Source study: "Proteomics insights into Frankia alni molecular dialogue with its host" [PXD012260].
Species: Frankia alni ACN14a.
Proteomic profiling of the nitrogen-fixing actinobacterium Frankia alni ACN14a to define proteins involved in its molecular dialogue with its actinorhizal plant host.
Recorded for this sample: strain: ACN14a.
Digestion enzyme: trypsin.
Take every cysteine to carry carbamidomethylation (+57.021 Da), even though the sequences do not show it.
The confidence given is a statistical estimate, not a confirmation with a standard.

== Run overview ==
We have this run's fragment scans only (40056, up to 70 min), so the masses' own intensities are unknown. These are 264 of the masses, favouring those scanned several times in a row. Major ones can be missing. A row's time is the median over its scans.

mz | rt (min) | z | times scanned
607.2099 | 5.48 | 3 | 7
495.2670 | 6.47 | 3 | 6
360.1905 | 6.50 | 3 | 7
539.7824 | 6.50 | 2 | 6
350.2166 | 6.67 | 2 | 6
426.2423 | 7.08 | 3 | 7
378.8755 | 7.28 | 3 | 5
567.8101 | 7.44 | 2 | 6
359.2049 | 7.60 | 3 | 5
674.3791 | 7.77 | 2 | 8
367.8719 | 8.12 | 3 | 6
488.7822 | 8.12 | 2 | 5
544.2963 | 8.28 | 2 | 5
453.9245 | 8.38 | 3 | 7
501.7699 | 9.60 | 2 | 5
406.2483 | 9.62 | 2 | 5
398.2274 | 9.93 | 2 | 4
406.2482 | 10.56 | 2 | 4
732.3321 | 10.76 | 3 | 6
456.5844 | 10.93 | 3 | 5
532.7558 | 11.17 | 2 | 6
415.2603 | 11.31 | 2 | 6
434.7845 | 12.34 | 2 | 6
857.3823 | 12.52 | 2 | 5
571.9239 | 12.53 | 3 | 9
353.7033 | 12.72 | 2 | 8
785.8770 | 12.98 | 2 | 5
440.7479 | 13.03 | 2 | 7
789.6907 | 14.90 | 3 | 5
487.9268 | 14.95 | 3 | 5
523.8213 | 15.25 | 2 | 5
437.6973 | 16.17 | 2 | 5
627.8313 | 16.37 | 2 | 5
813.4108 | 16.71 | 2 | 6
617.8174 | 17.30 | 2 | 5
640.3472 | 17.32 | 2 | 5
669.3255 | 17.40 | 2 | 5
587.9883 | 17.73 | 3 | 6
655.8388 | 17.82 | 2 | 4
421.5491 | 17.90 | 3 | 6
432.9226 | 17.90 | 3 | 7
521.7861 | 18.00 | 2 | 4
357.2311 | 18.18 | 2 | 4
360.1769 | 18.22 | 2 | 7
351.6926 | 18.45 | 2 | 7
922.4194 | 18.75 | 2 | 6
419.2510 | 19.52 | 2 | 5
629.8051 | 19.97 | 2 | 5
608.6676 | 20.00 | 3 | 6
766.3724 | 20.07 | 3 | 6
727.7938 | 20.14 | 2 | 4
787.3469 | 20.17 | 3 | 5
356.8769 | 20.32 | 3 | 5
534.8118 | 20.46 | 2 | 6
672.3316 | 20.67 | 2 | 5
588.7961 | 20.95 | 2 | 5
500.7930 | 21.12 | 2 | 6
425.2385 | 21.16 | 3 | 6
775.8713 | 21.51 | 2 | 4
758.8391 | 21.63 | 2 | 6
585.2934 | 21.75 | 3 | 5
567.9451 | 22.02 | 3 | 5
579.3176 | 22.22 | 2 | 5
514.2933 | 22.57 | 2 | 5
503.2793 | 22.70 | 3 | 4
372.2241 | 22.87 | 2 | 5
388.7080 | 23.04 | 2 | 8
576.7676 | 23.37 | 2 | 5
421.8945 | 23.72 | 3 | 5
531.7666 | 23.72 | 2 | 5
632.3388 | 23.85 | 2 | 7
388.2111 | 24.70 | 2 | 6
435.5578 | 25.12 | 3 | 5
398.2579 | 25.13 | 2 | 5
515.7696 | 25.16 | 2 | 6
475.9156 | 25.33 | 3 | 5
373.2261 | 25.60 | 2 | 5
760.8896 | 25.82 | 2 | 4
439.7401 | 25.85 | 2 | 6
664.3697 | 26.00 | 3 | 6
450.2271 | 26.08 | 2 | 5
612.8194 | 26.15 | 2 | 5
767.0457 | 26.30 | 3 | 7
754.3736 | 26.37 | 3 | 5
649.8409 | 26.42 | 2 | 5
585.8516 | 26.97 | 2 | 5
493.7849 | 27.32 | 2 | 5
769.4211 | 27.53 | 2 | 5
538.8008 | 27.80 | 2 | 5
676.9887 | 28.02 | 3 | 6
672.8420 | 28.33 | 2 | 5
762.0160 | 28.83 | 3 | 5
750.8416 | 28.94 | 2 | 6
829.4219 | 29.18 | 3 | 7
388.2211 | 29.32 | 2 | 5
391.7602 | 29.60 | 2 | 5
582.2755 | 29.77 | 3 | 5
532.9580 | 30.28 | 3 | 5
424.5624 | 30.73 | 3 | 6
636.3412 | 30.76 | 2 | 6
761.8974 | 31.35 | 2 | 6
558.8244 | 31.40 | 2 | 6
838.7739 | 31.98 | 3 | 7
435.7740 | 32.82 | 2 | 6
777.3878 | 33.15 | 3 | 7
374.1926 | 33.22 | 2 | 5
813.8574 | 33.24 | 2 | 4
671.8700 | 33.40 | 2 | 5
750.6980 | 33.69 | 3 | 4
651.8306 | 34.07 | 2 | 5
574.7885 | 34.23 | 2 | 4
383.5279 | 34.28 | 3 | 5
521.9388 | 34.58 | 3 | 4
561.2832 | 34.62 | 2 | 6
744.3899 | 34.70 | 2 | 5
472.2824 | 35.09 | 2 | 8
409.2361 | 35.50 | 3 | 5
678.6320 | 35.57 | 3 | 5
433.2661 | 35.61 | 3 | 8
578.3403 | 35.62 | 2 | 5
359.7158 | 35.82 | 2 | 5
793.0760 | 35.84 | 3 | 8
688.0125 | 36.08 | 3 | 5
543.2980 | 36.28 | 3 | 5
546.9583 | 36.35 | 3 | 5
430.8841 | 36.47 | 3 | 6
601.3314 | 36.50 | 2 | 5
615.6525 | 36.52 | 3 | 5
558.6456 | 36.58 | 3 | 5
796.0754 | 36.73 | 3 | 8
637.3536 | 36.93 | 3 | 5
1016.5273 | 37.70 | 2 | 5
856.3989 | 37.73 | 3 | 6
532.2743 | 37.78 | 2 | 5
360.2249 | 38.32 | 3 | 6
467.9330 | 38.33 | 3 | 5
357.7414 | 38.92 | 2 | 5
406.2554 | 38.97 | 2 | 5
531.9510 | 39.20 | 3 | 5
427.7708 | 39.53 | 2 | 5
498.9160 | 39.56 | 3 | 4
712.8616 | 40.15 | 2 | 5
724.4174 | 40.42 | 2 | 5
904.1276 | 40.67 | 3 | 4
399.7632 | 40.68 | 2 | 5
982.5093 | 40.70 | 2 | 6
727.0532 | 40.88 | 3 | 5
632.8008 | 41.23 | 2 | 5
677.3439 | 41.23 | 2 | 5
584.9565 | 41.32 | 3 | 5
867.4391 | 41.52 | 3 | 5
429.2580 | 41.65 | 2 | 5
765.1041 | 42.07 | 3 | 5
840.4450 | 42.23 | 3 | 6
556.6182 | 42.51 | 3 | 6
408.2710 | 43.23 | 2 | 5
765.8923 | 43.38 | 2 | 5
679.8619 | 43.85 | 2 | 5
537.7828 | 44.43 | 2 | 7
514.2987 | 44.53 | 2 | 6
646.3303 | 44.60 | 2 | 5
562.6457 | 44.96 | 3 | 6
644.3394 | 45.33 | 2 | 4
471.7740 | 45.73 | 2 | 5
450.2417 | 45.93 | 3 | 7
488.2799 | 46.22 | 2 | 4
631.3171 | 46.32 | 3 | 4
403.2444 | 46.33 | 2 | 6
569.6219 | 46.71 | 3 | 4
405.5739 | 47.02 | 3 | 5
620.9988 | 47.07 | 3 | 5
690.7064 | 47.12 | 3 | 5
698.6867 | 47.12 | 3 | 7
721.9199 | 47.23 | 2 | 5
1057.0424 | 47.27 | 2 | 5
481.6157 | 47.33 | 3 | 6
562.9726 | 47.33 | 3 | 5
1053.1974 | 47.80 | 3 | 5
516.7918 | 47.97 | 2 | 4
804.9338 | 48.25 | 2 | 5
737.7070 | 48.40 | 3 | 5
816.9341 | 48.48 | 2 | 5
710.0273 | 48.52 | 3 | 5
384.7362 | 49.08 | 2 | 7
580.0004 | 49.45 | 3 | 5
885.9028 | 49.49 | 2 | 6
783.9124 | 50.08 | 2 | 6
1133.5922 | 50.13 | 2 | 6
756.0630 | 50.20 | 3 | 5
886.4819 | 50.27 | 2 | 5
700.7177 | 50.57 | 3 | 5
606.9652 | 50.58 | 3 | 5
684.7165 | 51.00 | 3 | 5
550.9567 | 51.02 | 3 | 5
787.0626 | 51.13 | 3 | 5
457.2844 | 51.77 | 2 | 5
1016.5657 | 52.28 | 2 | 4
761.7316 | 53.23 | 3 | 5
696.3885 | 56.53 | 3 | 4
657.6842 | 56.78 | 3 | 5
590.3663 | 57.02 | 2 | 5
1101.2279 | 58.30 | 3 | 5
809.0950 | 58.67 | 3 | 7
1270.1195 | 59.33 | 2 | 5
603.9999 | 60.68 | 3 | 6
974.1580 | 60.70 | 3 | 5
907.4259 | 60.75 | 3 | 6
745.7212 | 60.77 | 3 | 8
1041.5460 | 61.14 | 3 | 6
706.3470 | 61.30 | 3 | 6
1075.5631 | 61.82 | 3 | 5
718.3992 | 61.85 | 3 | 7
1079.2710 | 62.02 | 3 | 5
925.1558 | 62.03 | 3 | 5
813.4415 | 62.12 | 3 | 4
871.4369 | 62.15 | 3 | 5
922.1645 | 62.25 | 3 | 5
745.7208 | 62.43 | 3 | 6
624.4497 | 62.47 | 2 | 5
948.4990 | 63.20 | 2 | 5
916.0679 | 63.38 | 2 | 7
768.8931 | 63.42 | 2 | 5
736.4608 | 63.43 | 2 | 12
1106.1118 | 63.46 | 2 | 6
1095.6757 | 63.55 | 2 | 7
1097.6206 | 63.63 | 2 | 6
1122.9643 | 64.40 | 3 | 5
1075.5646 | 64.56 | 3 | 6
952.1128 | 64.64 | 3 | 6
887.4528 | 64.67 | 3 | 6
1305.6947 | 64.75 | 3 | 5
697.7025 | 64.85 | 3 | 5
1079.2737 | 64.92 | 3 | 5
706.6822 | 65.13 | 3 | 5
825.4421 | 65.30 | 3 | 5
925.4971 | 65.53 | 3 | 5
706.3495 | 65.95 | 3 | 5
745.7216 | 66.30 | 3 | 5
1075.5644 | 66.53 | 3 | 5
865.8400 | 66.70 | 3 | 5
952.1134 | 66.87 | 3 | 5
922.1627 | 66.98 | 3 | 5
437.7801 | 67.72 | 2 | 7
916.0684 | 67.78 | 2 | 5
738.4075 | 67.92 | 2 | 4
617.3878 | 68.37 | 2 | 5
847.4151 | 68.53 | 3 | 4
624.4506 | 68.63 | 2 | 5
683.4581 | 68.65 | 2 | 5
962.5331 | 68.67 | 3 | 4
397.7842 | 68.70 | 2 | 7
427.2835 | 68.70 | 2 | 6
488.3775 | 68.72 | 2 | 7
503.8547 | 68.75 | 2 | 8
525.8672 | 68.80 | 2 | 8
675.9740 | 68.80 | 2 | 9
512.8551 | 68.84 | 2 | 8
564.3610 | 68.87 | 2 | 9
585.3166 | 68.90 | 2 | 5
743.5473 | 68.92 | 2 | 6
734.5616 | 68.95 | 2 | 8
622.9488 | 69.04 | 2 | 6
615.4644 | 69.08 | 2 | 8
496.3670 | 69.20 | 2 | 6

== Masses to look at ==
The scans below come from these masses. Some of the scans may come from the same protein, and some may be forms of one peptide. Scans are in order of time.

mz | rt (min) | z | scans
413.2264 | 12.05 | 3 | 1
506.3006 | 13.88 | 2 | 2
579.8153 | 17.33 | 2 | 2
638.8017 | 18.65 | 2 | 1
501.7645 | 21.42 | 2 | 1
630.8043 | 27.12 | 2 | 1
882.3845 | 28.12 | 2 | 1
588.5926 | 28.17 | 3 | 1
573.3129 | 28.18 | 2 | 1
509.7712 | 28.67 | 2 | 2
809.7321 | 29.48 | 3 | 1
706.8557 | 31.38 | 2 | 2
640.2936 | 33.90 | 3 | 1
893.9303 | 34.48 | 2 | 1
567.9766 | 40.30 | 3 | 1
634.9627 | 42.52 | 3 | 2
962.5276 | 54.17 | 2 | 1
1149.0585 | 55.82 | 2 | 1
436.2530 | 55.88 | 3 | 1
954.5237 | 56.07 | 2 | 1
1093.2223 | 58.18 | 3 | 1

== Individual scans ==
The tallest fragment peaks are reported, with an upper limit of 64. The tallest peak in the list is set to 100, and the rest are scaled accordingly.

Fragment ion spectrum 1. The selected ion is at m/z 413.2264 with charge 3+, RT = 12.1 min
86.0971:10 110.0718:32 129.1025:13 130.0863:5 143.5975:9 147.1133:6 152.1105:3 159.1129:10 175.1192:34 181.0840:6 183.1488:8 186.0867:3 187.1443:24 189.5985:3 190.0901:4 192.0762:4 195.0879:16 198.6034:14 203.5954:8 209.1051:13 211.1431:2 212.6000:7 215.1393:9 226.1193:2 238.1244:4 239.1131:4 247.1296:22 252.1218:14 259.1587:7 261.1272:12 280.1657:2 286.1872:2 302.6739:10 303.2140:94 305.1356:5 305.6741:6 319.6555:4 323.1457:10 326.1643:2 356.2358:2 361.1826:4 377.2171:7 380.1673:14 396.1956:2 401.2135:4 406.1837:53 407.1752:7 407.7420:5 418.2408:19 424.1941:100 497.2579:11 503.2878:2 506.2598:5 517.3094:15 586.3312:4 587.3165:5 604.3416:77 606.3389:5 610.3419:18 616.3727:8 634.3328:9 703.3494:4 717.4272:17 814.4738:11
Top candidate: HGQTPLSVDKR
Confidence: confident
Fragment matches: immonium L/I at 86.0971, immonium H at 110.0718, y_2-NH3²⁺ at 143.5975, y_2²⁺ at 152.1105, y_1 at 175.1192, internal PL-CO at 183.1488, internal GQ at 186.0867, b_2 at 195.0879, b_4-H2O²⁺ at 203.5954, internal PL at 211.1431, b_4²⁺ at 212.6000, b_5-H2O²⁺ at 252.1218, y_4²⁺ at 259.1587, b_5²⁺ at 261.1272, y_2-NH3 at 286.1872, y_5²⁺ at 302.6739, y_2 at 303.2140, b_3-H2O at 305.1356, b_3 at 323.1457, b_7²⁺ at 361.1826, y_3-NH3 at 401.2135, b_4-H2O at 406.1837, y_7²⁺ at 407.7420, y_3 at 418.2408, b_4 at 424.1941, y_4 at 517.3094, y_5-H2O at 586.3312, y_5-NH3 at 587.3165, y_5 at 604.3416, a_6 at 606.3389, b_6 at 634.3328, b_7-H2O at 703.3494, y_6 at 717.4272, y_7 at 814.4738

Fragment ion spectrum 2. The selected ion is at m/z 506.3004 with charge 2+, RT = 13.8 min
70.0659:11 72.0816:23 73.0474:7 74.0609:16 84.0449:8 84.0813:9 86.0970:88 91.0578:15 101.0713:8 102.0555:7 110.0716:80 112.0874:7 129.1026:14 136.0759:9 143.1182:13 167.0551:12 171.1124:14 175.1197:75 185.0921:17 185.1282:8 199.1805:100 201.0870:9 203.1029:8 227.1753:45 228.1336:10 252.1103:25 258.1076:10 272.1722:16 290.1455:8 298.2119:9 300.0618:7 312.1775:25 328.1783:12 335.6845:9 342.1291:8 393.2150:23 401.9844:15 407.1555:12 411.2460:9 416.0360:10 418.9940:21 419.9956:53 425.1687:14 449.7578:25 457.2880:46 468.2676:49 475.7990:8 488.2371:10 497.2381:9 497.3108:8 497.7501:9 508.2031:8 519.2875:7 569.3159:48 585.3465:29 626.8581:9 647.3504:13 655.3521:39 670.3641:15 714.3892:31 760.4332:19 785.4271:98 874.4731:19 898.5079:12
Top candidate: LLAEQPGKR
Confidence: confident
Fragment matches: immonium P at 70.0659, immonium E-H2O at 84.0449, immonium K-NH3 at 84.0813, immonium L/I at 86.0970, immonium Q at 101.0713, immonium E at 102.0555, immonium R-NH3 at 112.0874, y_1 at 175.1197, internal LA at 185.1282, a_2 at 199.1805, internal AE at 201.0870, b_2 at 227.1753, internal EQ at 258.1076, b_3 at 298.2119, y_7²⁺ at 393.2150, y_8²⁺ at 449.7578, y_4 at 457.2880, y_5 at 585.3465, y_6 at 714.3892, y_7 at 785.4271, y_8 at 898.5079
Another precursor seems to contribute: HNIQSLSGR (2+), giving b_2 at 252.1103, y_5 at 519.2875, y_6 at 647.3504, y_7 at 760.4332, y_8 at 874.4731

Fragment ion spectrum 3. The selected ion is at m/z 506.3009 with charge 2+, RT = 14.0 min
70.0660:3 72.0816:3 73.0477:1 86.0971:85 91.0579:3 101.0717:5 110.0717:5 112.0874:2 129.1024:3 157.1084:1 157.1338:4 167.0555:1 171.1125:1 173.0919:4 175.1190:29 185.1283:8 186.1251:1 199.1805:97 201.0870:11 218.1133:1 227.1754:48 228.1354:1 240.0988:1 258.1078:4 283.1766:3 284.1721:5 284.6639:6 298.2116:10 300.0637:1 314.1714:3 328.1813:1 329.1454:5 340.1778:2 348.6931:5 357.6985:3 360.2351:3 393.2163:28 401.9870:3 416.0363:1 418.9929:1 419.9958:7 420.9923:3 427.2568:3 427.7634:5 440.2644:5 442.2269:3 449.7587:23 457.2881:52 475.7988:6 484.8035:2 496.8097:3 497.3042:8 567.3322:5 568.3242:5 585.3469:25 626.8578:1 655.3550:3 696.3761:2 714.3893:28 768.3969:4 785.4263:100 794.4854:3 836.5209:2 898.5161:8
Same precursor as scan 2 and at about the same time. Recurring here: scan 2's y_1, y_4, y_5, y_6, y_7, y_7²⁺, y_8 and y_8²⁺.
Top candidate: LLAEQPGKR
Confidence: confident
Fragment matches: immonium P at 70.0660, immonium L/I at 86.0971, immonium Q at 101.0717, immonium R-NH3 at 112.0874, y_1-H2O at 157.1084, internal LA-CO at 157.1338, internal AE-CO at 173.0919, y_1 at 175.1190, internal LA at 185.1283, internal GK at 186.1251, a_2 at 199.1805, internal AE at 201.0870, b_2 at 227.1754, internal EQ-H2O at 240.0988, internal EQ at 258.1078, internal PGK at 283.1766, y_5-NH3²⁺ at 284.6639, b_3 at 298.2116, internal LAE at 314.1714, internal AEQ at 329.1454, y_6-H2O²⁺ at 348.6931, y_6²⁺ at 357.6985, y_3 at 360.2351, y_7²⁺ at 393.2163, b_4 at 427.2568, y_4-NH3 at 440.2644, internal LAEQ at 442.2269, y_8²⁺ at 449.7587, y_4 at 457.2881, y_5-NH3 at 568.3242, y_5 at 585.3469, y_6-H2O at 696.3761, y_6 at 714.3893, y_7-NH3 at 768.3969, y_7 at 785.4263, y_8 at 898.5161

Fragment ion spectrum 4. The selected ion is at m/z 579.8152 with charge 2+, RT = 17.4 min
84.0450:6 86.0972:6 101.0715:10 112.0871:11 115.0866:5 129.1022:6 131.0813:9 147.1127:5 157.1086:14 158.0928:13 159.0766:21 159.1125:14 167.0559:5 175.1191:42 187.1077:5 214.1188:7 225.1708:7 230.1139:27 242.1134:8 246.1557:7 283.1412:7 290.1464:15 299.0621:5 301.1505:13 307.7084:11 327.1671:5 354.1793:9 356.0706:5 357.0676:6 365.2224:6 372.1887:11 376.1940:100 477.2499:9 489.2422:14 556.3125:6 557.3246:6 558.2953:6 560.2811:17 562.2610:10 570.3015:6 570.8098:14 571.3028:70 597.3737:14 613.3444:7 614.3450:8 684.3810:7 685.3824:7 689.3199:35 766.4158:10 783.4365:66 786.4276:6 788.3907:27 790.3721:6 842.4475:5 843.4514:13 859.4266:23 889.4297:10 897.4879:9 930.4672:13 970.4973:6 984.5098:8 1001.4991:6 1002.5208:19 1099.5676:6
Top candidate: RLVVEADGGSR
Confidence: confident
Fragment matches: immonium E-H2O at 84.0450, immonium L/I at 86.0972, immonium R-NH3 at 112.0871, y_1-H2O at 157.1086, y_1-NH3 at 158.0928, y_1 at 175.1191, y_4 at 376.1940, y_6 at 562.2610, parent-H2O²⁺ at 570.8098, parent-NH3²⁺ at 571.3028, b_5 at 597.3737, b_7-NH3 at 766.4158, b_7 at 783.4365, y_8 at 790.3721, y_9 at 889.4297, b_9 at 897.4879, b_10 at 984.5098, y_10 at 1002.5208

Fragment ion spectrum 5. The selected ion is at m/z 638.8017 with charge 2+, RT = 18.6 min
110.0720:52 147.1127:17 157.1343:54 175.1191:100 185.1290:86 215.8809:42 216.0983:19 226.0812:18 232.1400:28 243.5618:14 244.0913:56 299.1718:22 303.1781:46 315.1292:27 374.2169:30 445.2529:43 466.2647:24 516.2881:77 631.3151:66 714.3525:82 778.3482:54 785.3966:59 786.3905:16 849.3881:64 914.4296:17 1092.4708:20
Top candidate: LANEAM(+15.99)DAAAAGR
Confidence: confident
Fragment matches: a_2 at 157.1343, y_1 at 175.1191, b_2 at 185.1290, internal NE-CO at 216.0983, internal NE-H2O at 226.0812, y_2 at 232.1400, internal NE at 244.0913, b_3 at 299.1718, y_3 at 303.1781, internal ANE at 315.1292, y_4 at 374.2169, y_5 at 445.2529, y_6 at 516.2881, y_7 at 631.3151, y_8-CH4SO at 714.3525, y_8 at 778.3482, y_9 at 849.3881, y_10-CH4SO at 914.4296, y_11 at 1092.4708

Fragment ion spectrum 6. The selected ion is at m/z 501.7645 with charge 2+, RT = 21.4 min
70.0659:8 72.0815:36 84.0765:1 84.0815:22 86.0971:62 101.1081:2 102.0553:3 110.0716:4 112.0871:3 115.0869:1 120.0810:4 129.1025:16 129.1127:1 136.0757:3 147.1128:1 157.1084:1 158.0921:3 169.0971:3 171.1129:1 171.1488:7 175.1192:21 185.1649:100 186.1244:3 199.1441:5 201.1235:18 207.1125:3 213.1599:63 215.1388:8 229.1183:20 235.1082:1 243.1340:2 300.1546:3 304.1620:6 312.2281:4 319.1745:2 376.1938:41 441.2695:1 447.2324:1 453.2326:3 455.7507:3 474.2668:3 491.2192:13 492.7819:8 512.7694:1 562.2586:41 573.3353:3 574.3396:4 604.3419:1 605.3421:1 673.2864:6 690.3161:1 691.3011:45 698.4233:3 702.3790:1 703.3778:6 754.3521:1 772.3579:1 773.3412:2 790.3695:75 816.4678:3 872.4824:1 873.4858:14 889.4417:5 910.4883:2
Relative to scan 4, this peptide measures about 156.10 Da lighter. Shared peaks include scan 4's y_1, y_4, y_6, y_8 and y_9. Moved by the same mass: scan 4's b_5 to 441.2695 (b_4 here).
Top candidate: LVVEADGGSR
Confidence: confident
Fragment matches: immonium V at 72.0815, immonium L/I at 86.0971, immonium E at 102.0553, immonium R-NH3 at 112.0871, immonium R at 129.1127, y_1-H2O at 157.1084, y_1-NH3 at 158.0921, internal VV-CO at 171.1488, y_1 at 175.1192, a_2 at 185.1649, internal VV at 199.1441, internal VE-CO at 201.1235, b_2 at 213.1599, internal VE at 229.1183, internal VEA at 300.1546, b_3 at 312.2281, y_3 at 319.1745, y_4 at 376.1938, b_4 at 441.2695, y_5 at 491.2192, y_6 at 562.2586, y_7-H2O at 673.2864, y_7 at 691.3011, y_8-H2O at 772.3579, y_8-NH3 at 773.3412, y_8 at 790.3695, y_9 at 889.4417
Another precursor seems to contribute: KGIEVAVER (2+), giving b_2 at 186.1244, y_2 at 304.1620, y_4 at 474.2668, y_5 at 573.3353, y_6 at 702.3790, y_8 at 872.4824

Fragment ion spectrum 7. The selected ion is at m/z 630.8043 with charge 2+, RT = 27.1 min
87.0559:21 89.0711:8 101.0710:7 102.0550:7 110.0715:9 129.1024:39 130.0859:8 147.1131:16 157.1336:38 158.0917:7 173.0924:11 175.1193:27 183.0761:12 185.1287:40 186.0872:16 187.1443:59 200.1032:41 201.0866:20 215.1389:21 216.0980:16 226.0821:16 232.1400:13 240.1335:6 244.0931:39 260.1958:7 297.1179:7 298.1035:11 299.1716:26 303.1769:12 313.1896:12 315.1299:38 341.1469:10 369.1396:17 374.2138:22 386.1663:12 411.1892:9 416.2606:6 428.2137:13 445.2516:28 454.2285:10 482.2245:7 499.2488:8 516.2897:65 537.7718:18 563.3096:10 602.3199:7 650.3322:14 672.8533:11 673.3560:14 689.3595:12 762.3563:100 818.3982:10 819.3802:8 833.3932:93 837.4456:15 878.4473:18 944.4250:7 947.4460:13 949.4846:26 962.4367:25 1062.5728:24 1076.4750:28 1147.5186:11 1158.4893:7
Compared with scan 5, the neutral mass is about 15.99 Da lighter. The peaks in common include that scan's b_2, b_3, y_1, y_2, y_3, y_4, y_5 and y_6. Shifted by that mass: that scan's y_8 to 762.3563, y_9 to 833.3932, y_11 to 1076.4750.
Top candidate: LANEAMDAAAAGR
Confidence: confident
Fragment matches: immonium N at 87.0559, immonium E at 102.0550, a_2 at 157.1336, y_1-NH3 at 158.0917, internal EA-CO at 173.0924, y_1 at 175.1193, internal EA-H2O at 183.0761, b_2 at 185.1287, internal AN at 186.0872, internal AAG at 200.1032, internal EA at 201.0866, internal NE-CO at 216.0980, internal NE-H2O at 226.0821, y_2 at 232.1400, internal NE at 244.0931, internal ANE-H2O at 297.1179, b_3 at 299.1716, y_3 at 303.1769, internal ANE at 315.1299, y_4 at 374.2138, internal ANEA at 386.1663, b_4-NH3 at 411.1892, b_4 at 428.2137, y_5 at 445.2516, b_5-NH3 at 482.2245, b_5 at 499.2488, y_6 at 516.2897, y_8 at 762.3563, y_9 at 833.3932, y_10-H2O at 944.4250, y_10 at 962.4367, y_11 at 1076.4750, y_12 at 1147.5186

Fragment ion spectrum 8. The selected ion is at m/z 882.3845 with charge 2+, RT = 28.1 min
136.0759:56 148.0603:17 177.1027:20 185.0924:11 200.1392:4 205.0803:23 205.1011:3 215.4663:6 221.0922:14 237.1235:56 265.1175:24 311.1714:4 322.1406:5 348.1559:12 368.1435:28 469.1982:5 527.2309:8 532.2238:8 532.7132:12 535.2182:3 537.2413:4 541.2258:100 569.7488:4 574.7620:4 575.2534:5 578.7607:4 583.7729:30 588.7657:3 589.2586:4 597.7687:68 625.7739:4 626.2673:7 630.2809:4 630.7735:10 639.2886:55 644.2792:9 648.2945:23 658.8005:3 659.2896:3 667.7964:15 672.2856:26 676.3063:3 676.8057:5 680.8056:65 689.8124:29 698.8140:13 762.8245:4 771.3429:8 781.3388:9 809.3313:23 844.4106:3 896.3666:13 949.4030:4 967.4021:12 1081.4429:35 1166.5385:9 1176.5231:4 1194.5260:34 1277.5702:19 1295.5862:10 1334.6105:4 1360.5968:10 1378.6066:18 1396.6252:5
Top candidate: GFNDTHHSANLTTYGE
Confidence: confident
Fragment matches: immonium Y at 136.0759, y_1 at 148.0603, a_2 at 177.1027, y_2 at 205.0803, b_2 at 205.1011, internal YG at 221.0922, internal TY-CO at 237.1235, internal TY at 265.1175, internal TYG at 322.1406, y_3 at 368.1435, y_4 at 469.1982, b_10-H2O²⁺ at 532.2238, b_10-NH3²⁺ at 532.7132, b_5 at 535.2182, b_10²⁺ at 541.2258, b_11-H2O²⁺ at 588.7657, b_11-NH3²⁺ at 589.2586, b_11²⁺ at 597.7687, b_12-H2O²⁺ at 639.2886, a_6 at 644.2792, b_12²⁺ at 648.2945, b_6 at 672.2856, b_13-H2O²⁺ at 689.8124, b_13²⁺ at 698.8140, b_14-H2O²⁺ at 771.3429, a_7 at 781.3388, b_7 at 809.3313, b_8 at 896.3666, b_9-H2O at 949.4030, b_9 at 967.4021, b_10 at 1081.4429, a_11 at 1166.5385, b_11-H2O at 1176.5231, b_11 at 1194.5260, b_12-H2O at 1277.5702, b_12 at 1295.5862, b_13-H2O at 1378.6066, b_13 at 1396.6252

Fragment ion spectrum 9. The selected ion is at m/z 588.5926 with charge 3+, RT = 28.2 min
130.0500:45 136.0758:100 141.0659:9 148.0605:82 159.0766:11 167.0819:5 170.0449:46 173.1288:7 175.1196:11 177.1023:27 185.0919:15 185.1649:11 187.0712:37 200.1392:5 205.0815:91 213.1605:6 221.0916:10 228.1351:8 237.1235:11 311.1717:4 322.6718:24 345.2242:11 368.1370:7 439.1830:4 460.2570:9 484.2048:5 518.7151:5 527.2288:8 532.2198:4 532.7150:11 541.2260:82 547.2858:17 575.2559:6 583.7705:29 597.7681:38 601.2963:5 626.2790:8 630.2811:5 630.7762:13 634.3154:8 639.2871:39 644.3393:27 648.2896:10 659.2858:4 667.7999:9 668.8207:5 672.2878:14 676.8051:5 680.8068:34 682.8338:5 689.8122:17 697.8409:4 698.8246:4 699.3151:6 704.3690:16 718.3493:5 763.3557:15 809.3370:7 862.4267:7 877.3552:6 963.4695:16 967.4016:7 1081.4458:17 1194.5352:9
The same neutral mass as scan 8, at another charge and at about the same time. Shared peaks include scan 8's b_9, b_10, b_10²⁺, b_11, b_11²⁺, b_12²⁺, y_1 and y_2.
Top candidate: GFNDTHHSANLTTYGE
Confidence: confident
Fragment matches: y_1-H2O at 130.0500, immonium Y at 136.0758, internal SA-H2O at 141.0659, y_1 at 148.0605, internal SA at 159.0766, a_2 at 177.1023, y_2-H2O at 187.0712, internal NL-CO at 200.1392, y_2 at 205.0815, internal YG at 221.0916, internal NL at 228.1351, b_9²⁺ at 484.2048, b_10-H2O²⁺ at 532.2198, b_10-NH3²⁺ at 532.7150, b_10²⁺ at 541.2260, b_11²⁺ at 597.7681, b_12-H2O²⁺ at 639.2871, b_12²⁺ at 648.2896, b_13-H2O²⁺ at 689.8122, b_7 at 809.3370, b_9 at 967.4016, b_10 at 1081.4458, b_11 at 1194.5352

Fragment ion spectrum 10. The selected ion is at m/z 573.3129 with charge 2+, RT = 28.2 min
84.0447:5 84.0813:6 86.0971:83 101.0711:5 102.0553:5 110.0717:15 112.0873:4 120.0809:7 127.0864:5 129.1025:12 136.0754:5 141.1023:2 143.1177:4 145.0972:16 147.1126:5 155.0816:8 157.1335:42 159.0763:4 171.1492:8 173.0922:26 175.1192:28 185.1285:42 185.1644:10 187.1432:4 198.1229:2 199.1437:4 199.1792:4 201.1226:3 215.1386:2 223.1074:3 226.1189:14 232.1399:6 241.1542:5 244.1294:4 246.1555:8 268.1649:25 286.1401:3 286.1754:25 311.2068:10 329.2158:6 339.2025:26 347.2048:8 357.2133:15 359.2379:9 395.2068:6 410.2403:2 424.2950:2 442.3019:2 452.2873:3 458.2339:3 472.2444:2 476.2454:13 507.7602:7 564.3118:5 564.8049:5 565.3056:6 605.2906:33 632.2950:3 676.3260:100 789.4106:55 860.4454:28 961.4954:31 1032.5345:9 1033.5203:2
Top candidate: LATAIAEETAR
Confidence: confident
Fragment matches: immonium E-H2O at 84.0447, immonium L/I at 86.0971, immonium E at 102.0553, immonium R-NH3 at 112.0873, internal AT-CO at 145.0972, internal AT-H2O at 155.0816, a_2 at 157.1335, internal AT at 173.0922, y_1 at 175.1192, b_2 at 185.1285, internal ATA-H2O at 226.1189, internal ATA at 244.1294, y_2 at 246.1555, b_3-H2O at 268.1649, b_3 at 286.1754, a_4 at 329.2158, b_4-H2O at 339.2025, y_3 at 347.2048, b_4 at 357.2133, y_7²⁺ at 395.2068, b_5-H2O at 452.2873, y_4-H2O at 458.2339, y_9-H2O²⁺ at 472.2444, y_4 at 476.2454, y_10-H2O²⁺ at 507.7602, parent-H2O²⁺ at 564.3118, parent-NH3²⁺ at 564.8049, parent-NH3²⁺ 13C at 565.3056, y_5 at 605.2906, y_6 at 676.3260, y_7 at 789.4106, y_8 at 860.4454, y_9 at 961.4954, y_10 at 1032.5345

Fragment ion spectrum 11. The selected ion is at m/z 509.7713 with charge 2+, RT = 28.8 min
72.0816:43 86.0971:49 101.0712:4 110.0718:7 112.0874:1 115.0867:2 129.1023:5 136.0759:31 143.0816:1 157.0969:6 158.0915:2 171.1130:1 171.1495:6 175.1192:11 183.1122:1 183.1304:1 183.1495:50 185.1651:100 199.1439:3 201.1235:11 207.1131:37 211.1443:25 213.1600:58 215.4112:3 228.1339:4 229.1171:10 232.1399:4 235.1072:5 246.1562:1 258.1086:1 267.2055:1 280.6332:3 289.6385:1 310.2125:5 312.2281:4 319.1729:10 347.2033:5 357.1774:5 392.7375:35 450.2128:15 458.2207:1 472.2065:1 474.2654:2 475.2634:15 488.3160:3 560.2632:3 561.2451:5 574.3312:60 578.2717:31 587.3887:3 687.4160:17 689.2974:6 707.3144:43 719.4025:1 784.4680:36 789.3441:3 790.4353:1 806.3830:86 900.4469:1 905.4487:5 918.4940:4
Top candidate: LVVEQMSGR
Confidence: confident
Fragment matches: immonium V at 72.0816, immonium L/I at 86.0971, immonium Q at 101.0712, immonium R-NH3 at 112.0874, y_1-NH3 at 158.0915, internal VV-CO at 171.1495, y_1 at 175.1192, a_2 at 185.1651, internal VV at 199.1439, internal VE-CO at 201.1235, b_2 at 213.1600, internal VE at 229.1171, y_2 at 232.1399, internal EQ at 258.1086, y_5-H2O²⁺ at 280.6332, y_5²⁺ at 289.6385, b_3 at 312.2281, y_3 at 319.1729, internal VEQ at 357.1774, y_4 at 450.2128, y_5-H2O at 560.2632, y_5-NH3 at 561.2451, y_5 at 578.2717, y_6-H2O at 689.2974, y_6 at 707.3144, y_7 at 806.3830, y_8 at 905.4487
Another precursor seems to contribute: AYPIVQTAR (2+), giving b_2 at 235.1072, y_2 at 246.1562, y_3 at 347.2033, y_4 at 475.2634, y_5 at 574.3312, y_6 at 687.4160, y_7 at 784.4680

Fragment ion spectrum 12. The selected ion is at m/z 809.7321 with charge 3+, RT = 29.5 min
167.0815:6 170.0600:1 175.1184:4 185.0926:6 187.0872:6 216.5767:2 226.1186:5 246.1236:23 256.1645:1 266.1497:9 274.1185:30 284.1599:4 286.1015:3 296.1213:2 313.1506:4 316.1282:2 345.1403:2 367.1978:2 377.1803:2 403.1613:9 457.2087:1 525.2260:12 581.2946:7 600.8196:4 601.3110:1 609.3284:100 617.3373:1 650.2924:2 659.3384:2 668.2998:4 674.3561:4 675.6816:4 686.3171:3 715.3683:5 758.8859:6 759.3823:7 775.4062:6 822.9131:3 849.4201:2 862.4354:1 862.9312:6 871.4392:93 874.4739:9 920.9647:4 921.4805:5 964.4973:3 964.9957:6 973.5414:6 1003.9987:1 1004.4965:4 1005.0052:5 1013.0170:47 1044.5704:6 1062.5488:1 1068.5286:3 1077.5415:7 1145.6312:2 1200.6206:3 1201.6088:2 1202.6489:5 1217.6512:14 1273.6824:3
Top candidate: SWEPSVPQSPDPAPHRAPTTNR
Confidence: confident
Fragment matches: internal PS-H2O at 167.0815, y_1 at 175.1184, internal PS at 185.0926, internal PQ at 226.1186, a_2 at 246.1236, internal PAP at 266.1497, b_2 at 274.1185, internal PSV at 284.1599, internal PQS at 313.1506, internal WE at 316.1282, b_3 at 403.1613, y_11-NH3²⁺ at 600.8196, y_11²⁺ at 609.3284, b_6-H2O at 668.2998, y_19³⁺ at 675.6816, b_6 at 686.3171, y_13²⁺ at 715.3683, y_14²⁺ at 758.8859, y_14²⁺ 13C at 759.3823, y_15²⁺ at 822.9131, y_16-H2O²⁺ at 862.4354, y_16-NH3²⁺ at 862.9312, y_16²⁺ at 871.4392, y_18²⁺ at 964.4973, y_18²⁺ 13C at 964.9957, y_19-NH3²⁺ at 1004.4965, y_19-NH3²⁺ 13C at 1005.0052, y_19²⁺ at 1013.0170, y_20-H2O²⁺ at 1068.5286, y_20²⁺ at 1077.5415, y_11-NH3 at 1200.6206, y_11 at 1217.6512

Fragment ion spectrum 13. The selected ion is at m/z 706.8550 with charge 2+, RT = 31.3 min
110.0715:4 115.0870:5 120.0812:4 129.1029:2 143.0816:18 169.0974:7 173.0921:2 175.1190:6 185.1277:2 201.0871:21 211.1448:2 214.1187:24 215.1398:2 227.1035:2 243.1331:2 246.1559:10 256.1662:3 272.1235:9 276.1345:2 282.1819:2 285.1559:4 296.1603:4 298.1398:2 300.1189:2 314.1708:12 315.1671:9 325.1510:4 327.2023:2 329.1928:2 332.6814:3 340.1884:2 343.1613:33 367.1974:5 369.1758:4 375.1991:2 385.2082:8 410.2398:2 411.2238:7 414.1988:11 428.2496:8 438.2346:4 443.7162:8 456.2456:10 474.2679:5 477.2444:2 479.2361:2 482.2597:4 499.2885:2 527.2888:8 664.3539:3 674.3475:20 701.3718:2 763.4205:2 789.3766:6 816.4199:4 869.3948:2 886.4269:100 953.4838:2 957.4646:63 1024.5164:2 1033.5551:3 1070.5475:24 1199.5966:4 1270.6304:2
Top candidate: AAAEIAPDAEVEAR
Confidence: confident
Fragment matches: a_2 at 115.0870, b_2 at 143.0816, internal AP at 169.0974, internal AE-CO at 173.0921, y_1 at 175.1190, internal IA at 185.1277, internal AE at 201.0871, b_3 at 214.1187, internal EI-CO at 215.1398, internal EI at 243.1331, y_2 at 246.1559, internal AAE at 272.1235, internal IAP at 282.1819, internal AEI-H2O at 296.1603, internal AEI at 314.1708, a_4 at 315.1671, b_4-H2O at 325.1510, b_4 at 343.1613, y_3 at 375.1991, internal AAEI at 385.2082, internal EIAP at 411.2238, a_5 at 428.2496, b_5-H2O at 438.2346, y_8²⁺ at 443.7162, b_5 at 456.2456, y_4 at 474.2679, y_9²⁺ at 479.2361, y_6 at 674.3475, y_7 at 789.3766, y_8-NH3 at 869.3948, y_8 at 886.4269, y_9 at 957.4646, y_10 at 1070.5475, y_11 at 1199.5966, y_12 at 1270.6304

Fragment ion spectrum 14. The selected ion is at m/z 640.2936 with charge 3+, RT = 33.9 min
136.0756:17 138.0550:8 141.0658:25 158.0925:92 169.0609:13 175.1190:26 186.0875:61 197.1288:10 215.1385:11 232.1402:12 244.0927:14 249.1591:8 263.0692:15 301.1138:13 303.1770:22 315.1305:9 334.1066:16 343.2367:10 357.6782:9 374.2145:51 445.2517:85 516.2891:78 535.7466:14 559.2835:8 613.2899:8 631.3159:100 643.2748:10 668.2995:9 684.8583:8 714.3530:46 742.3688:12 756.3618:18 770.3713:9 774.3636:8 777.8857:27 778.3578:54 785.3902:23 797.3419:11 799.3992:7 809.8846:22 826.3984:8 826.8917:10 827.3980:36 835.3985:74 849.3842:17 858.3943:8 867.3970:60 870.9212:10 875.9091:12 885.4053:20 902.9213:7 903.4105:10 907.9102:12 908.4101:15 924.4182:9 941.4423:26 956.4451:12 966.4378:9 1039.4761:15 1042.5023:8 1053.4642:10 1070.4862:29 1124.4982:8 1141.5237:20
Against scan 5, the neutral mass is about 642.27 Da heavier. Shared peaks include that scan's y_2, y_3, y_4, y_5, y_6, y_7, y_8 and y_9. Moved by the same mass: that scan's b_2 to 827.3980 (b_8 here), b_3 to 941.4423 (b_9 here).
Top candidate: NADADRLANEAM(+15.99)DAAAAGR
Confidence: confident
Fragment matches: a_2 at 158.0925, b_2-NH3 at 169.0609, y_1 at 175.1190, b_2 at 186.0875, y_2 at 232.1402, internal NE at 244.0927, internal M(+15.99)D at 263.0692, b_3 at 301.1138, y_3 at 303.1770, internal ANE at 315.1305, internal AM(+15.99)D at 334.1066, y_4 at 374.2145, y_5 at 445.2517, y_6 at 516.2891, b_10²⁺ at 535.7466, y_7 at 631.3159, b_6 at 643.2748, y_8-CH4SO at 714.3530, y_15-CH4SO²⁺ at 742.3688, b_7 at 756.3618, y_15²⁺ at 774.3636, y_16-CH4SO²⁺ at 777.8857, y_8 at 778.3578, y_9-CH4SO at 785.3902, y_16²⁺ at 809.8846, b_8 at 827.3980, y_17-CH4SO²⁺ at 835.3985, y_9 at 849.3842, y_17-H2O²⁺ at 858.3943, y_17²⁺ at 867.3970, y_18-CH4SO²⁺ at 870.9212, y_18²⁺ at 902.9213, b_9-NH3 at 924.4182, b_9 at 941.4423, b_10-NH3 at 1053.4642, b_10 at 1070.4862, b_11-NH3 at 1124.4982, b_11 at 1141.5237

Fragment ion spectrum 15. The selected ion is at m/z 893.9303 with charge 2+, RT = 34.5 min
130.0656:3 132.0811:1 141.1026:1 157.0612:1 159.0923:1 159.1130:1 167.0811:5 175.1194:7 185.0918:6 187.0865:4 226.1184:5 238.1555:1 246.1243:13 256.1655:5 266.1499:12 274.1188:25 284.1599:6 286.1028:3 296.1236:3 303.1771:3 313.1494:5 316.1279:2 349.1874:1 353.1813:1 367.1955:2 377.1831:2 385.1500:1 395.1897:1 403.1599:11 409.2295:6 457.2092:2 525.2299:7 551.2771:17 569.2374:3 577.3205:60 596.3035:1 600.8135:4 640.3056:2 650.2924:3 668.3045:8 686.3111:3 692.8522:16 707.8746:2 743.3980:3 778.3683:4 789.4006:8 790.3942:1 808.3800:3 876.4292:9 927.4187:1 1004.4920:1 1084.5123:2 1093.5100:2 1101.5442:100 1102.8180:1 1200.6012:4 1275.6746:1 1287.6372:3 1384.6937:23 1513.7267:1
Against scan 12, this peptide measures about 640.33 Da lighter. The peaks in common include scan 12's b_2, b_3, b_6 and y_1. Moved by the same mass, divided by the ion's charge: scan 12's y_11 to 577.3205 (y_5 here), y_16²⁺ to 551.2771 (y_10²⁺ here), y_19²⁺ to 692.8522 (y_13²⁺ here).
Top candidate: SWEPSVPQSPDPAPHR
Confidence: confident
Fragment matches: immonium W at 159.0923, internal PS-H2O at 167.0811, y_1 at 175.1194, internal PS at 185.0918, internal PQ at 226.1184, a_2 at 246.1243, internal PAP at 266.1499, b_2 at 274.1188, internal PSV at 284.1599, internal PQS at 313.1494, internal WE at 316.1279, b_3-H2O at 385.1500, b_3 at 403.1599, y_3 at 409.2295, internal PQSPD at 525.2299, y_10²⁺ at 551.2771, b_5-H2O at 569.2374, y_5 at 577.3205, internal PSVPQS at 596.3035, y_11²⁺ at 600.8135, b_6-H2O at 668.3045, b_6 at 686.3111, y_13²⁺ at 692.8522, y_7 at 789.4006, y_8 at 876.4292, y_9 at 1004.4920, y_10-NH3 at 1084.5123, y_10 at 1101.5442, y_11 at 1200.6012, y_12 at 1287.6372, y_13 at 1384.6937, y_14 at 1513.7267

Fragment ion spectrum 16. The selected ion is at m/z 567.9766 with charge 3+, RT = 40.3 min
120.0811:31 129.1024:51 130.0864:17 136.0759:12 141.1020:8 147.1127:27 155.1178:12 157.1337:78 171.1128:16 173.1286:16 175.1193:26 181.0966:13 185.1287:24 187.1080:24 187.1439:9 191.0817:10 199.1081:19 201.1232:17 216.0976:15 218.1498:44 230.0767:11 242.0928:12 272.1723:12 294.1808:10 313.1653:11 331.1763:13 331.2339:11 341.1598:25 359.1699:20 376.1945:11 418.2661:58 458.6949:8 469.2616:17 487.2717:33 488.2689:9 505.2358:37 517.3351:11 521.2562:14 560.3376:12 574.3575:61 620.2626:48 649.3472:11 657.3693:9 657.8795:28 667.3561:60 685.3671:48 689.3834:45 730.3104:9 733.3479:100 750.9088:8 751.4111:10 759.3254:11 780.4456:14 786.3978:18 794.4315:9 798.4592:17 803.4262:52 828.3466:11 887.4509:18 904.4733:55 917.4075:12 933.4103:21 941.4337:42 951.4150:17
Top candidate: AGVVGLGMIGGGVAVSMAR
Confidence: tentative
Fragment matches: y_1 at 175.1193, b_8-H2O at 667.3561, b_8 at 685.3671, b_9-H2O at 780.4456, b_9 at 798.4592, y_10-NH3 at 887.4509, y_10 at 904.4733

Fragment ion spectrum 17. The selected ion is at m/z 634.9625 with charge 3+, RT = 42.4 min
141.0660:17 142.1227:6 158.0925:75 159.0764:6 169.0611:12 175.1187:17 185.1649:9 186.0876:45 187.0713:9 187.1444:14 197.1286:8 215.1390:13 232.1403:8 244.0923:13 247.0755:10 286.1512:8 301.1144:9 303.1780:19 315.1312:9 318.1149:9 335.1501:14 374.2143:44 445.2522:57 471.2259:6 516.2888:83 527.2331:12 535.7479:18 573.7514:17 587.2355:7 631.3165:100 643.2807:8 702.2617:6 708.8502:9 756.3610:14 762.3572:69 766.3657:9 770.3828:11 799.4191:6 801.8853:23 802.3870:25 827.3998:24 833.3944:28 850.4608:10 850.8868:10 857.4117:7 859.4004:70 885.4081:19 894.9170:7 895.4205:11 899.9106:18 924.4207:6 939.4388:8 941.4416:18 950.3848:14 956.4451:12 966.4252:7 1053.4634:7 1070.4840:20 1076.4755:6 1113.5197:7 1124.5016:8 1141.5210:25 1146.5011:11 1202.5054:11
Against scan 14, the neutral mass is about 15.99 Da lighter. The peaks in common include scan 14's b_11, y_1, y_2, y_3, y_4, y_5, y_6 and y_7. Shifted by that mass, divided by the ion's charge: scan 14's y_8 to 762.3572, y_9 to 833.3944, y_15²⁺ to 766.3657, y_16²⁺ to 801.8853, y_17²⁺ to 859.4004.
Top candidate: NADADRLANEAMDAAAAGR
Confidence: confident
Fragment matches: a_2 at 158.0925, internal AD-CO at 159.0764, b_2-NH3 at 169.0611, y_1 at 175.1187, b_2 at 186.0876, internal AD at 187.0713, y_2 at 232.1403, internal NE at 244.0923, internal MD at 247.0755, y_3-NH3 at 286.1512, b_3 at 301.1144, y_3 at 303.1780, internal ANE at 315.1312, y_4 at 374.2143, y_5 at 445.2522, b_9²⁺ at 471.2259, y_6 at 516.2888, b_10-NH3²⁺ at 527.2331, b_10²⁺ at 535.7479, y_7 at 631.3165, b_6 at 643.2807, y_14²⁺ at 708.8502, b_7 at 756.3610, y_8 at 762.3572, y_15²⁺ at 766.3657, y_16²⁺ at 801.8853, y_16²⁺ 13C at 802.3870, b_8 at 827.3998, y_9 at 833.3944, y_17-NH3²⁺ at 850.8868, y_17²⁺ at 859.4004, y_18²⁺ at 894.9170, y_18²⁺ 13C at 895.4205, b_9-NH3 at 924.4207, b_9 at 941.4416, b_10-NH3 at 1053.4634, b_10 at 1070.4840, y_11 at 1076.4755, b_11-NH3 at 1124.5016, b_11 at 1141.5210
Another precursor seems to contribute: LTLEGEDPVTFDHDCR (3+), giving b_2 at 215.1390, y_2 at 335.1501, y_4 at 587.2355, y_5 at 702.2617, y_7 at 950.3848, y_9 at 1146.5011

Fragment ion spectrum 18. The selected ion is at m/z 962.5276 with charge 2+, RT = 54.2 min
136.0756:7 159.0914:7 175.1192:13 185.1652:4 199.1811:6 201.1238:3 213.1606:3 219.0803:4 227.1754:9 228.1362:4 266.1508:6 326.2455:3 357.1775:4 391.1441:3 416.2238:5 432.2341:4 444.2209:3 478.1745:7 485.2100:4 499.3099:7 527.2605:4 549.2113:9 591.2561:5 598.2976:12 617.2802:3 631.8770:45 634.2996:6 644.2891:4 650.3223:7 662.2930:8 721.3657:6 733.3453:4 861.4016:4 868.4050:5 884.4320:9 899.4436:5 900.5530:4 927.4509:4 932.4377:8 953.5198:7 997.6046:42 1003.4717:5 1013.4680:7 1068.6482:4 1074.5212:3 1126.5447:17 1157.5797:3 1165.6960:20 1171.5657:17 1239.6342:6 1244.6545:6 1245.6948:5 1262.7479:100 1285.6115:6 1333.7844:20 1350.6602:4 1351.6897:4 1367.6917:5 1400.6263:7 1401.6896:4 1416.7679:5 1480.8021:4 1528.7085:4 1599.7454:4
Top candidate: LSGWM(+15.99)APPAPPTTTVLLR
Confidence: fairly confident
Fragment matches: immonium W at 159.0914, y_1 at 175.1192, internal VL-CO at 185.1652, internal LL-CO at 199.1811, b_2 at 201.1238, internal VL at 213.1606, internal M(+15.99)A at 219.0803, internal LL at 227.1754, internal APP at 266.1508, internal VLL at 326.2455, internal GWM(+15.99) at 391.1441, b_4 at 444.2209, internal SGWM(+15.99) at 478.1745, y_9²⁺ at 499.3099, b_5-CH4SO at 527.2605, b_5 at 591.2561, b_6-CH4SO at 598.2976, y_12²⁺ at 631.8770, a_6 at 634.2996, b_6-H2O at 644.2891, b_6 at 662.2930, y_8 at 900.5530, parent-H2O²⁺ at 953.5198, y_9 at 997.6046, y_10 at 1068.6482, y_11 at 1165.6960, y_12 at 1262.7479, y_13 at 1333.7844
Another precursor seems to contribute: VGAESIQILEYAGNGQFK (2+), giving b_3 at 228.1362, b_4 at 357.1775, y_6 at 650.3223, y_7 at 721.3657, y_8 at 884.4320, y_9 at 1013.4680, y_11 at 1239.6342, y_12 at 1367.6917

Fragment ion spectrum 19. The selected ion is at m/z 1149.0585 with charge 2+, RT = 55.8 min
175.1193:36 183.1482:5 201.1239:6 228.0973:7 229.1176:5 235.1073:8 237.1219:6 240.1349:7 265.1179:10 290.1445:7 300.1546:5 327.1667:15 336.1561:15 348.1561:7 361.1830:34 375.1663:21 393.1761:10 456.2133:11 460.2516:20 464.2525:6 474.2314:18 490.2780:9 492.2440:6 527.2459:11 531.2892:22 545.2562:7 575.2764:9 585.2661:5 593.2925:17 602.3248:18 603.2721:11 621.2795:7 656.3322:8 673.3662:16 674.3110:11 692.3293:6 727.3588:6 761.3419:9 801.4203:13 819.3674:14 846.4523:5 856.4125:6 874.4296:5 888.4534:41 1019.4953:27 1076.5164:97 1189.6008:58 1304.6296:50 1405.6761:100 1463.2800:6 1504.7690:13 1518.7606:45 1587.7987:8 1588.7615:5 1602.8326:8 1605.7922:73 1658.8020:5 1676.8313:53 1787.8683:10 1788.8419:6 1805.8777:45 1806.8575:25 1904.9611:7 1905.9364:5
Top candidate: FSGTVEASLTDLGMSQAAAVADR
Confidence: confident
Fragment matches: y_1 at 175.1193, internal TV at 201.1239, internal VE at 229.1176, b_2 at 235.1073, y_2 at 290.1445, internal VEA at 300.1546, y_3 at 361.1830, b_4-H2O at 375.1663, b_4 at 393.1761, y_4 at 460.2516, a_5 at 464.2525, b_5-H2O at 474.2314, b_5 at 492.2440, y_5 at 531.2892, y_6 at 602.3248, b_6-H2O at 603.2721, y_7-NH3 at 656.3322, y_7 at 673.3662, b_7-H2O at 674.3110, b_7 at 692.3293, b_8-H2O at 761.3419, y_8 at 801.4203, b_9-H2O at 874.4296, y_9 at 888.4534, y_10 at 1019.4953, y_11 at 1076.5164, y_12 at 1189.6008, y_13 at 1304.6296, y_14 at 1405.6761, y_15 at 1518.7606, y_16-NH3 at 1588.7615, y_16 at 1605.7922, y_17 at 1676.8313, y_18-H2O at 1787.8683, y_18-NH3 at 1788.8419, y_18 at 1805.8777

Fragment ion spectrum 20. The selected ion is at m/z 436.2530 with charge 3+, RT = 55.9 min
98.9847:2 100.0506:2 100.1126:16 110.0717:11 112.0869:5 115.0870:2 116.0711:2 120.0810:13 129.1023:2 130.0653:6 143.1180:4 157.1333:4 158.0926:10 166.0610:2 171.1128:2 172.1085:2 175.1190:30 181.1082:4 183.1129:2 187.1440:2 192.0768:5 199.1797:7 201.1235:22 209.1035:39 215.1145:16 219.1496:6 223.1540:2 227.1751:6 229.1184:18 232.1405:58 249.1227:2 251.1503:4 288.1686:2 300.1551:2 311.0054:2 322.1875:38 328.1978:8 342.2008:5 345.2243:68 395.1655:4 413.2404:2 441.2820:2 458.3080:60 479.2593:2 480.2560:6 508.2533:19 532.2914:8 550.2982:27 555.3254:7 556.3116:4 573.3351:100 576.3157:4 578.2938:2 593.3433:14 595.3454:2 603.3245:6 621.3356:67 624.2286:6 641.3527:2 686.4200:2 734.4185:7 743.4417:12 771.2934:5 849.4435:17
Top candidate: AHLLDALDLLGR
Confidence: confident
Fragment matches: immonium H at 110.0717, immonium R-NH3 at 112.0869, internal LG-CO at 143.1180, y_1-NH3 at 158.0926, internal LG at 171.1128, y_1 at 175.1190, a_2 at 181.1082, internal LL-CO at 199.1797, internal LD-CO at 201.1235, b_2 at 209.1035, y_2-NH3 at 215.1145, internal HL-CO at 223.1540, internal LL at 227.1751, internal LD at 229.1184, y_2 at 232.1405, internal HL at 251.1503, internal LDA at 300.1551, b_3 at 322.1875, y_3-NH3 at 328.1978, internal LLD at 342.2008, y_3 at 345.2243, internal LLDA at 413.2404, y_4-NH3 at 441.2820, y_4 at 458.3080, internal HLLD at 479.2593, b_5-H2O at 532.2914, b_5 at 550.2982, y_5-H2O at 555.3254, y_5-NH3 at 556.3116, y_5 at 573.3351, a_6 at 593.3433, b_6-H2O at 603.3245, b_6 at 621.3356, y_6 at 686.4200, b_7 at 734.4185, b_8 at 849.4435

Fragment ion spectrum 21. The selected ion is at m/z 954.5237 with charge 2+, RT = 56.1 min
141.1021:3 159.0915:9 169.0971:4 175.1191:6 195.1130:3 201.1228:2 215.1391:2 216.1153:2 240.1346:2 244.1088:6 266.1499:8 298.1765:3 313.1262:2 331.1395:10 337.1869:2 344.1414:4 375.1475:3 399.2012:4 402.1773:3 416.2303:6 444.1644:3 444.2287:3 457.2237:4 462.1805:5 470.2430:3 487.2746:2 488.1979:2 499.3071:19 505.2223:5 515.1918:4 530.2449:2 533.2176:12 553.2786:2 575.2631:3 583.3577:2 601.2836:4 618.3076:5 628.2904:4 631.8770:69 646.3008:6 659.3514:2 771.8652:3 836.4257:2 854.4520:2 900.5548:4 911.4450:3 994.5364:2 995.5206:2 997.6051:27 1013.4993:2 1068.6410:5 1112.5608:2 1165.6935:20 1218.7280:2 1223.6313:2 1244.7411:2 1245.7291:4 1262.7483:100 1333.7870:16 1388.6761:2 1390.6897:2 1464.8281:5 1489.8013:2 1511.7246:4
Relative to scan 18, the neutral mass is about 16.01 Da lighter. Shared peaks include that scan's y_8, y_9, y_9²⁺, y_10, y_11, y_12, y_12²⁺ and y_13. Shifted by that mass: that scan's b_6 to 646.3008.
Top candidate: LSGWMAPPAPPTTTVLLR
Confidence: confident
Fragment matches: internal AP-CO at 141.1021, immonium W at 159.0915, internal AP at 169.0971, y_1 at 175.1191, internal PP at 195.1130, b_2 at 201.1228, internal GW-CO at 216.1153, b_3-H2O at 240.1346, internal GW at 244.1088, internal APP at 266.1499, internal SGW at 331.1395, internal APPA at 337.1869, internal GWM at 375.1475, a_4 at 416.2303, b_4 at 444.2287, internal SGWM at 462.1805, y_9²⁺ at 499.3071, b_5 at 575.2631, y_11²⁺ at 583.3577, a_6 at 618.3076, b_6-H2O at 628.2904, y_12²⁺ at 631.8770, b_6 at 646.3008, y_8 at 900.5548, b_9 at 911.4450, y_9 at 997.6051, y_10 at 1068.6410, y_11 at 1165.6935, y_12-H2O at 1244.7411, y_12-NH3 at 1245.7291, y_12 at 1262.7483, y_13 at 1333.7870, b_14-H2O at 1390.6897, y_14 at 1464.8281

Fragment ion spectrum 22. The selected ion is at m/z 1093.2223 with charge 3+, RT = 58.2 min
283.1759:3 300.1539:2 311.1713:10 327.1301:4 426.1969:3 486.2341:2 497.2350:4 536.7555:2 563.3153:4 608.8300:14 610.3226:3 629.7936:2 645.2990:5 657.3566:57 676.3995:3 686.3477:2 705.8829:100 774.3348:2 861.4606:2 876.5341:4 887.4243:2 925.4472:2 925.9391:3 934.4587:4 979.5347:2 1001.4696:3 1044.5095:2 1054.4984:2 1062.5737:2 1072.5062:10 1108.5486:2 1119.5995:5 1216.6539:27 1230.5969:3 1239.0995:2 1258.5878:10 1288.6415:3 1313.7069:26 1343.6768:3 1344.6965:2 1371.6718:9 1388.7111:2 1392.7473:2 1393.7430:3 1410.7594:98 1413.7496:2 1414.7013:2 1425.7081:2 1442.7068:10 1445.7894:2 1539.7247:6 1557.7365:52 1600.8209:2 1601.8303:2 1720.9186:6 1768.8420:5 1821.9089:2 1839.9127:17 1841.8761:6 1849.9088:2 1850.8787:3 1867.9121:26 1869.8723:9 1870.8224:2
Top candidate: ERFPDELNAWLADPNVPPPGGESLISTVTR
Confidence: confident
Fragment matches: internal LAD at 300.1539, internal PNV at 311.1713, internal DPN at 327.1301, internal DPNV at 426.1969, internal WLAD at 486.2341, b_9²⁺ at 536.7555, y_5 at 563.3153, y_12²⁺ at 608.8300, b_10²⁺ at 629.7936, b_5 at 645.2990, y_13²⁺ at 657.3566, y_6 at 676.3995, y_14²⁺ at 705.8829, b_6 at 774.3348, b_7 at 887.4243, b_16-H2O²⁺ at 925.4472, b_16-NH3²⁺ at 925.9391, b_16²⁺ at 934.4587, b_8 at 1001.4696, a_9 at 1044.5095, b_9-H2O at 1054.4984, y_10 at 1062.5737, b_9 at 1072.5062, b_20²⁺ at 1108.5486, y_11 at 1119.5995, y_12 at 1216.6539, a_10 at 1230.5969, b_10 at 1258.5878, y_13 at 1313.7069, a_11 at 1343.6768, b_11 at 1371.6718, y_14-H2O at 1392.7473, y_14-NH3 at 1393.7430, y_14 at 1410.7594, y_27-NH3²⁺ at 1414.7013, b_12 at 1442.7068, b_13-H2O at 1539.7247, b_13 at 1557.7365, y_17 at 1720.9186, b_15 at 1768.8420, a_16 at 1839.9127, b_16-NH3 at 1850.8787, b_16 at 1867.9121

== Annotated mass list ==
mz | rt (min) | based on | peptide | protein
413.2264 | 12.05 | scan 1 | HGQTPLSVDKR | Bifunctional protein (Ribonuclease H/phosphoglycerate mutase) (Q0RNL6)
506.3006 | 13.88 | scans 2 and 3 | LLAEQPGKR | Bifunctional protein (Ribonuclease H/phosphoglycerate mutase) (Q0RNL6)
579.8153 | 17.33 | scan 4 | RLVVEADGGSR | Bifunctional protein (Ribonuclease H/phosphoglycerate mutase) (Q0RNL6)
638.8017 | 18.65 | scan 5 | LANEAM(+15.99)DAAAAGR | Bifunctional protein (Ribonuclease H/phosphoglycerate mutase) (Q0RNL6)
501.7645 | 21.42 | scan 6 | LVVEADGGSR | Bifunctional protein (Ribonuclease H/phosphoglycerate mutase) (Q0RNL6)
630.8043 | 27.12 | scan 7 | LANEAMDAAAAGR | Bifunctional protein (Ribonuclease H/phosphoglycerate mutase) (Q0RNL6)
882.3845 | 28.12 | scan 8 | GFNDTHHSANLTTYGE | Bifunctional protein (Ribonuclease H/phosphoglycerate mutase) (Q0RNL6)
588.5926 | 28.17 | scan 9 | GFNDTHHSANLTTYGE | Bifunctional protein (Ribonuclease H/phosphoglycerate mutase) (Q0RNL6)
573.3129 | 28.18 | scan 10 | LATAIAEETAR | TetR-family transcriptional regulator (Q0RK86)
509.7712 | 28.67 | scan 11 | LVVEQMSGR | Bifunctional protein (Ribonuclease H/phosphoglycerate mutase) (Q0RNL6)
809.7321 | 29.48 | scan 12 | SWEPSVPQSPDPAPHRAPTTNR | Bifunctional protein (Ribonuclease H/phosphoglycerate mutase) (Q0RNL6)
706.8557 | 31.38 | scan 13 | AAAEIAPDAEVEAR | Bifunctional protein (Ribonuclease H/phosphoglycerate mutase) (Q0RNL6)
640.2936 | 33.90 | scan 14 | NADADRLANEAM(+15.99)DAAAAGR | Bifunctional protein (Ribonuclease H/phosphoglycerate mutase) (Q0RNL6)
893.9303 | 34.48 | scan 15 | SWEPSVPQSPDPAPHR | Bifunctional protein (Ribonuclease H/phosphoglycerate mutase) (Q0RNL6)
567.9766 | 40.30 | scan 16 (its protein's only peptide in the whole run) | AGVVGLGMIGGGVAVSMAR (only a guess) | 3-hydroxyisobutyrate dehydrogenase (Q0RIL5), if the peptide is right (rests on one peptide)
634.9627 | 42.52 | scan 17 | NADADRLANEAMDAAAAGR | Bifunctional protein (Ribonuclease H/phosphoglycerate mutase) (Q0RNL6)
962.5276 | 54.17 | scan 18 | LSGWM(+15.99)APPAPPTTTVLLR | Bifunctional protein (Ribonuclease H/phosphoglycerate mutase) (Q0RNL6)
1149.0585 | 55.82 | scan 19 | FSGTVEASLTDLGMSQAAAVADR | Bifunctional protein (Ribonuclease H/phosphoglycerate mutase) (Q0RNL6)
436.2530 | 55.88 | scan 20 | AHLLDALDLLGR | TetR-family transcriptional regulator (Q0RK86)
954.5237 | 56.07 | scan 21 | LSGWMAPPAPPTTTVLLR | Bifunctional protein (Ribonuclease H/phosphoglycerate mutase) (Q0RNL6)
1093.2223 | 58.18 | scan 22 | ERFPDELNAWLADPNVPPPGGESLISTVTR | Bifunctional protein (Ribonuclease H/phosphoglycerate mutase) (Q0RNL6)

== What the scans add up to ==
- Scans 1, 2, 3, 4, 5, 6, 7, 8, 9, 11, 12, 13, 14, 15, 17, 18, 19, 21 and 22: 14 peptides of Bifunctional protein (Ribonuclease H/phosphoglycerate mutase) (FRAAL2221, Q0RNL6). These scans cover residues 22-32, 79-92, 97-105, 140-232, 284-313, 321-329 and 379-394 of its 394 residues.
- Scans 10 and 20: 2 peptides of TetR-family transcriptional regulator (FRAAL3428, Q0RK86). These scans cover residues 111-121 and 219-230 of its 247 residues.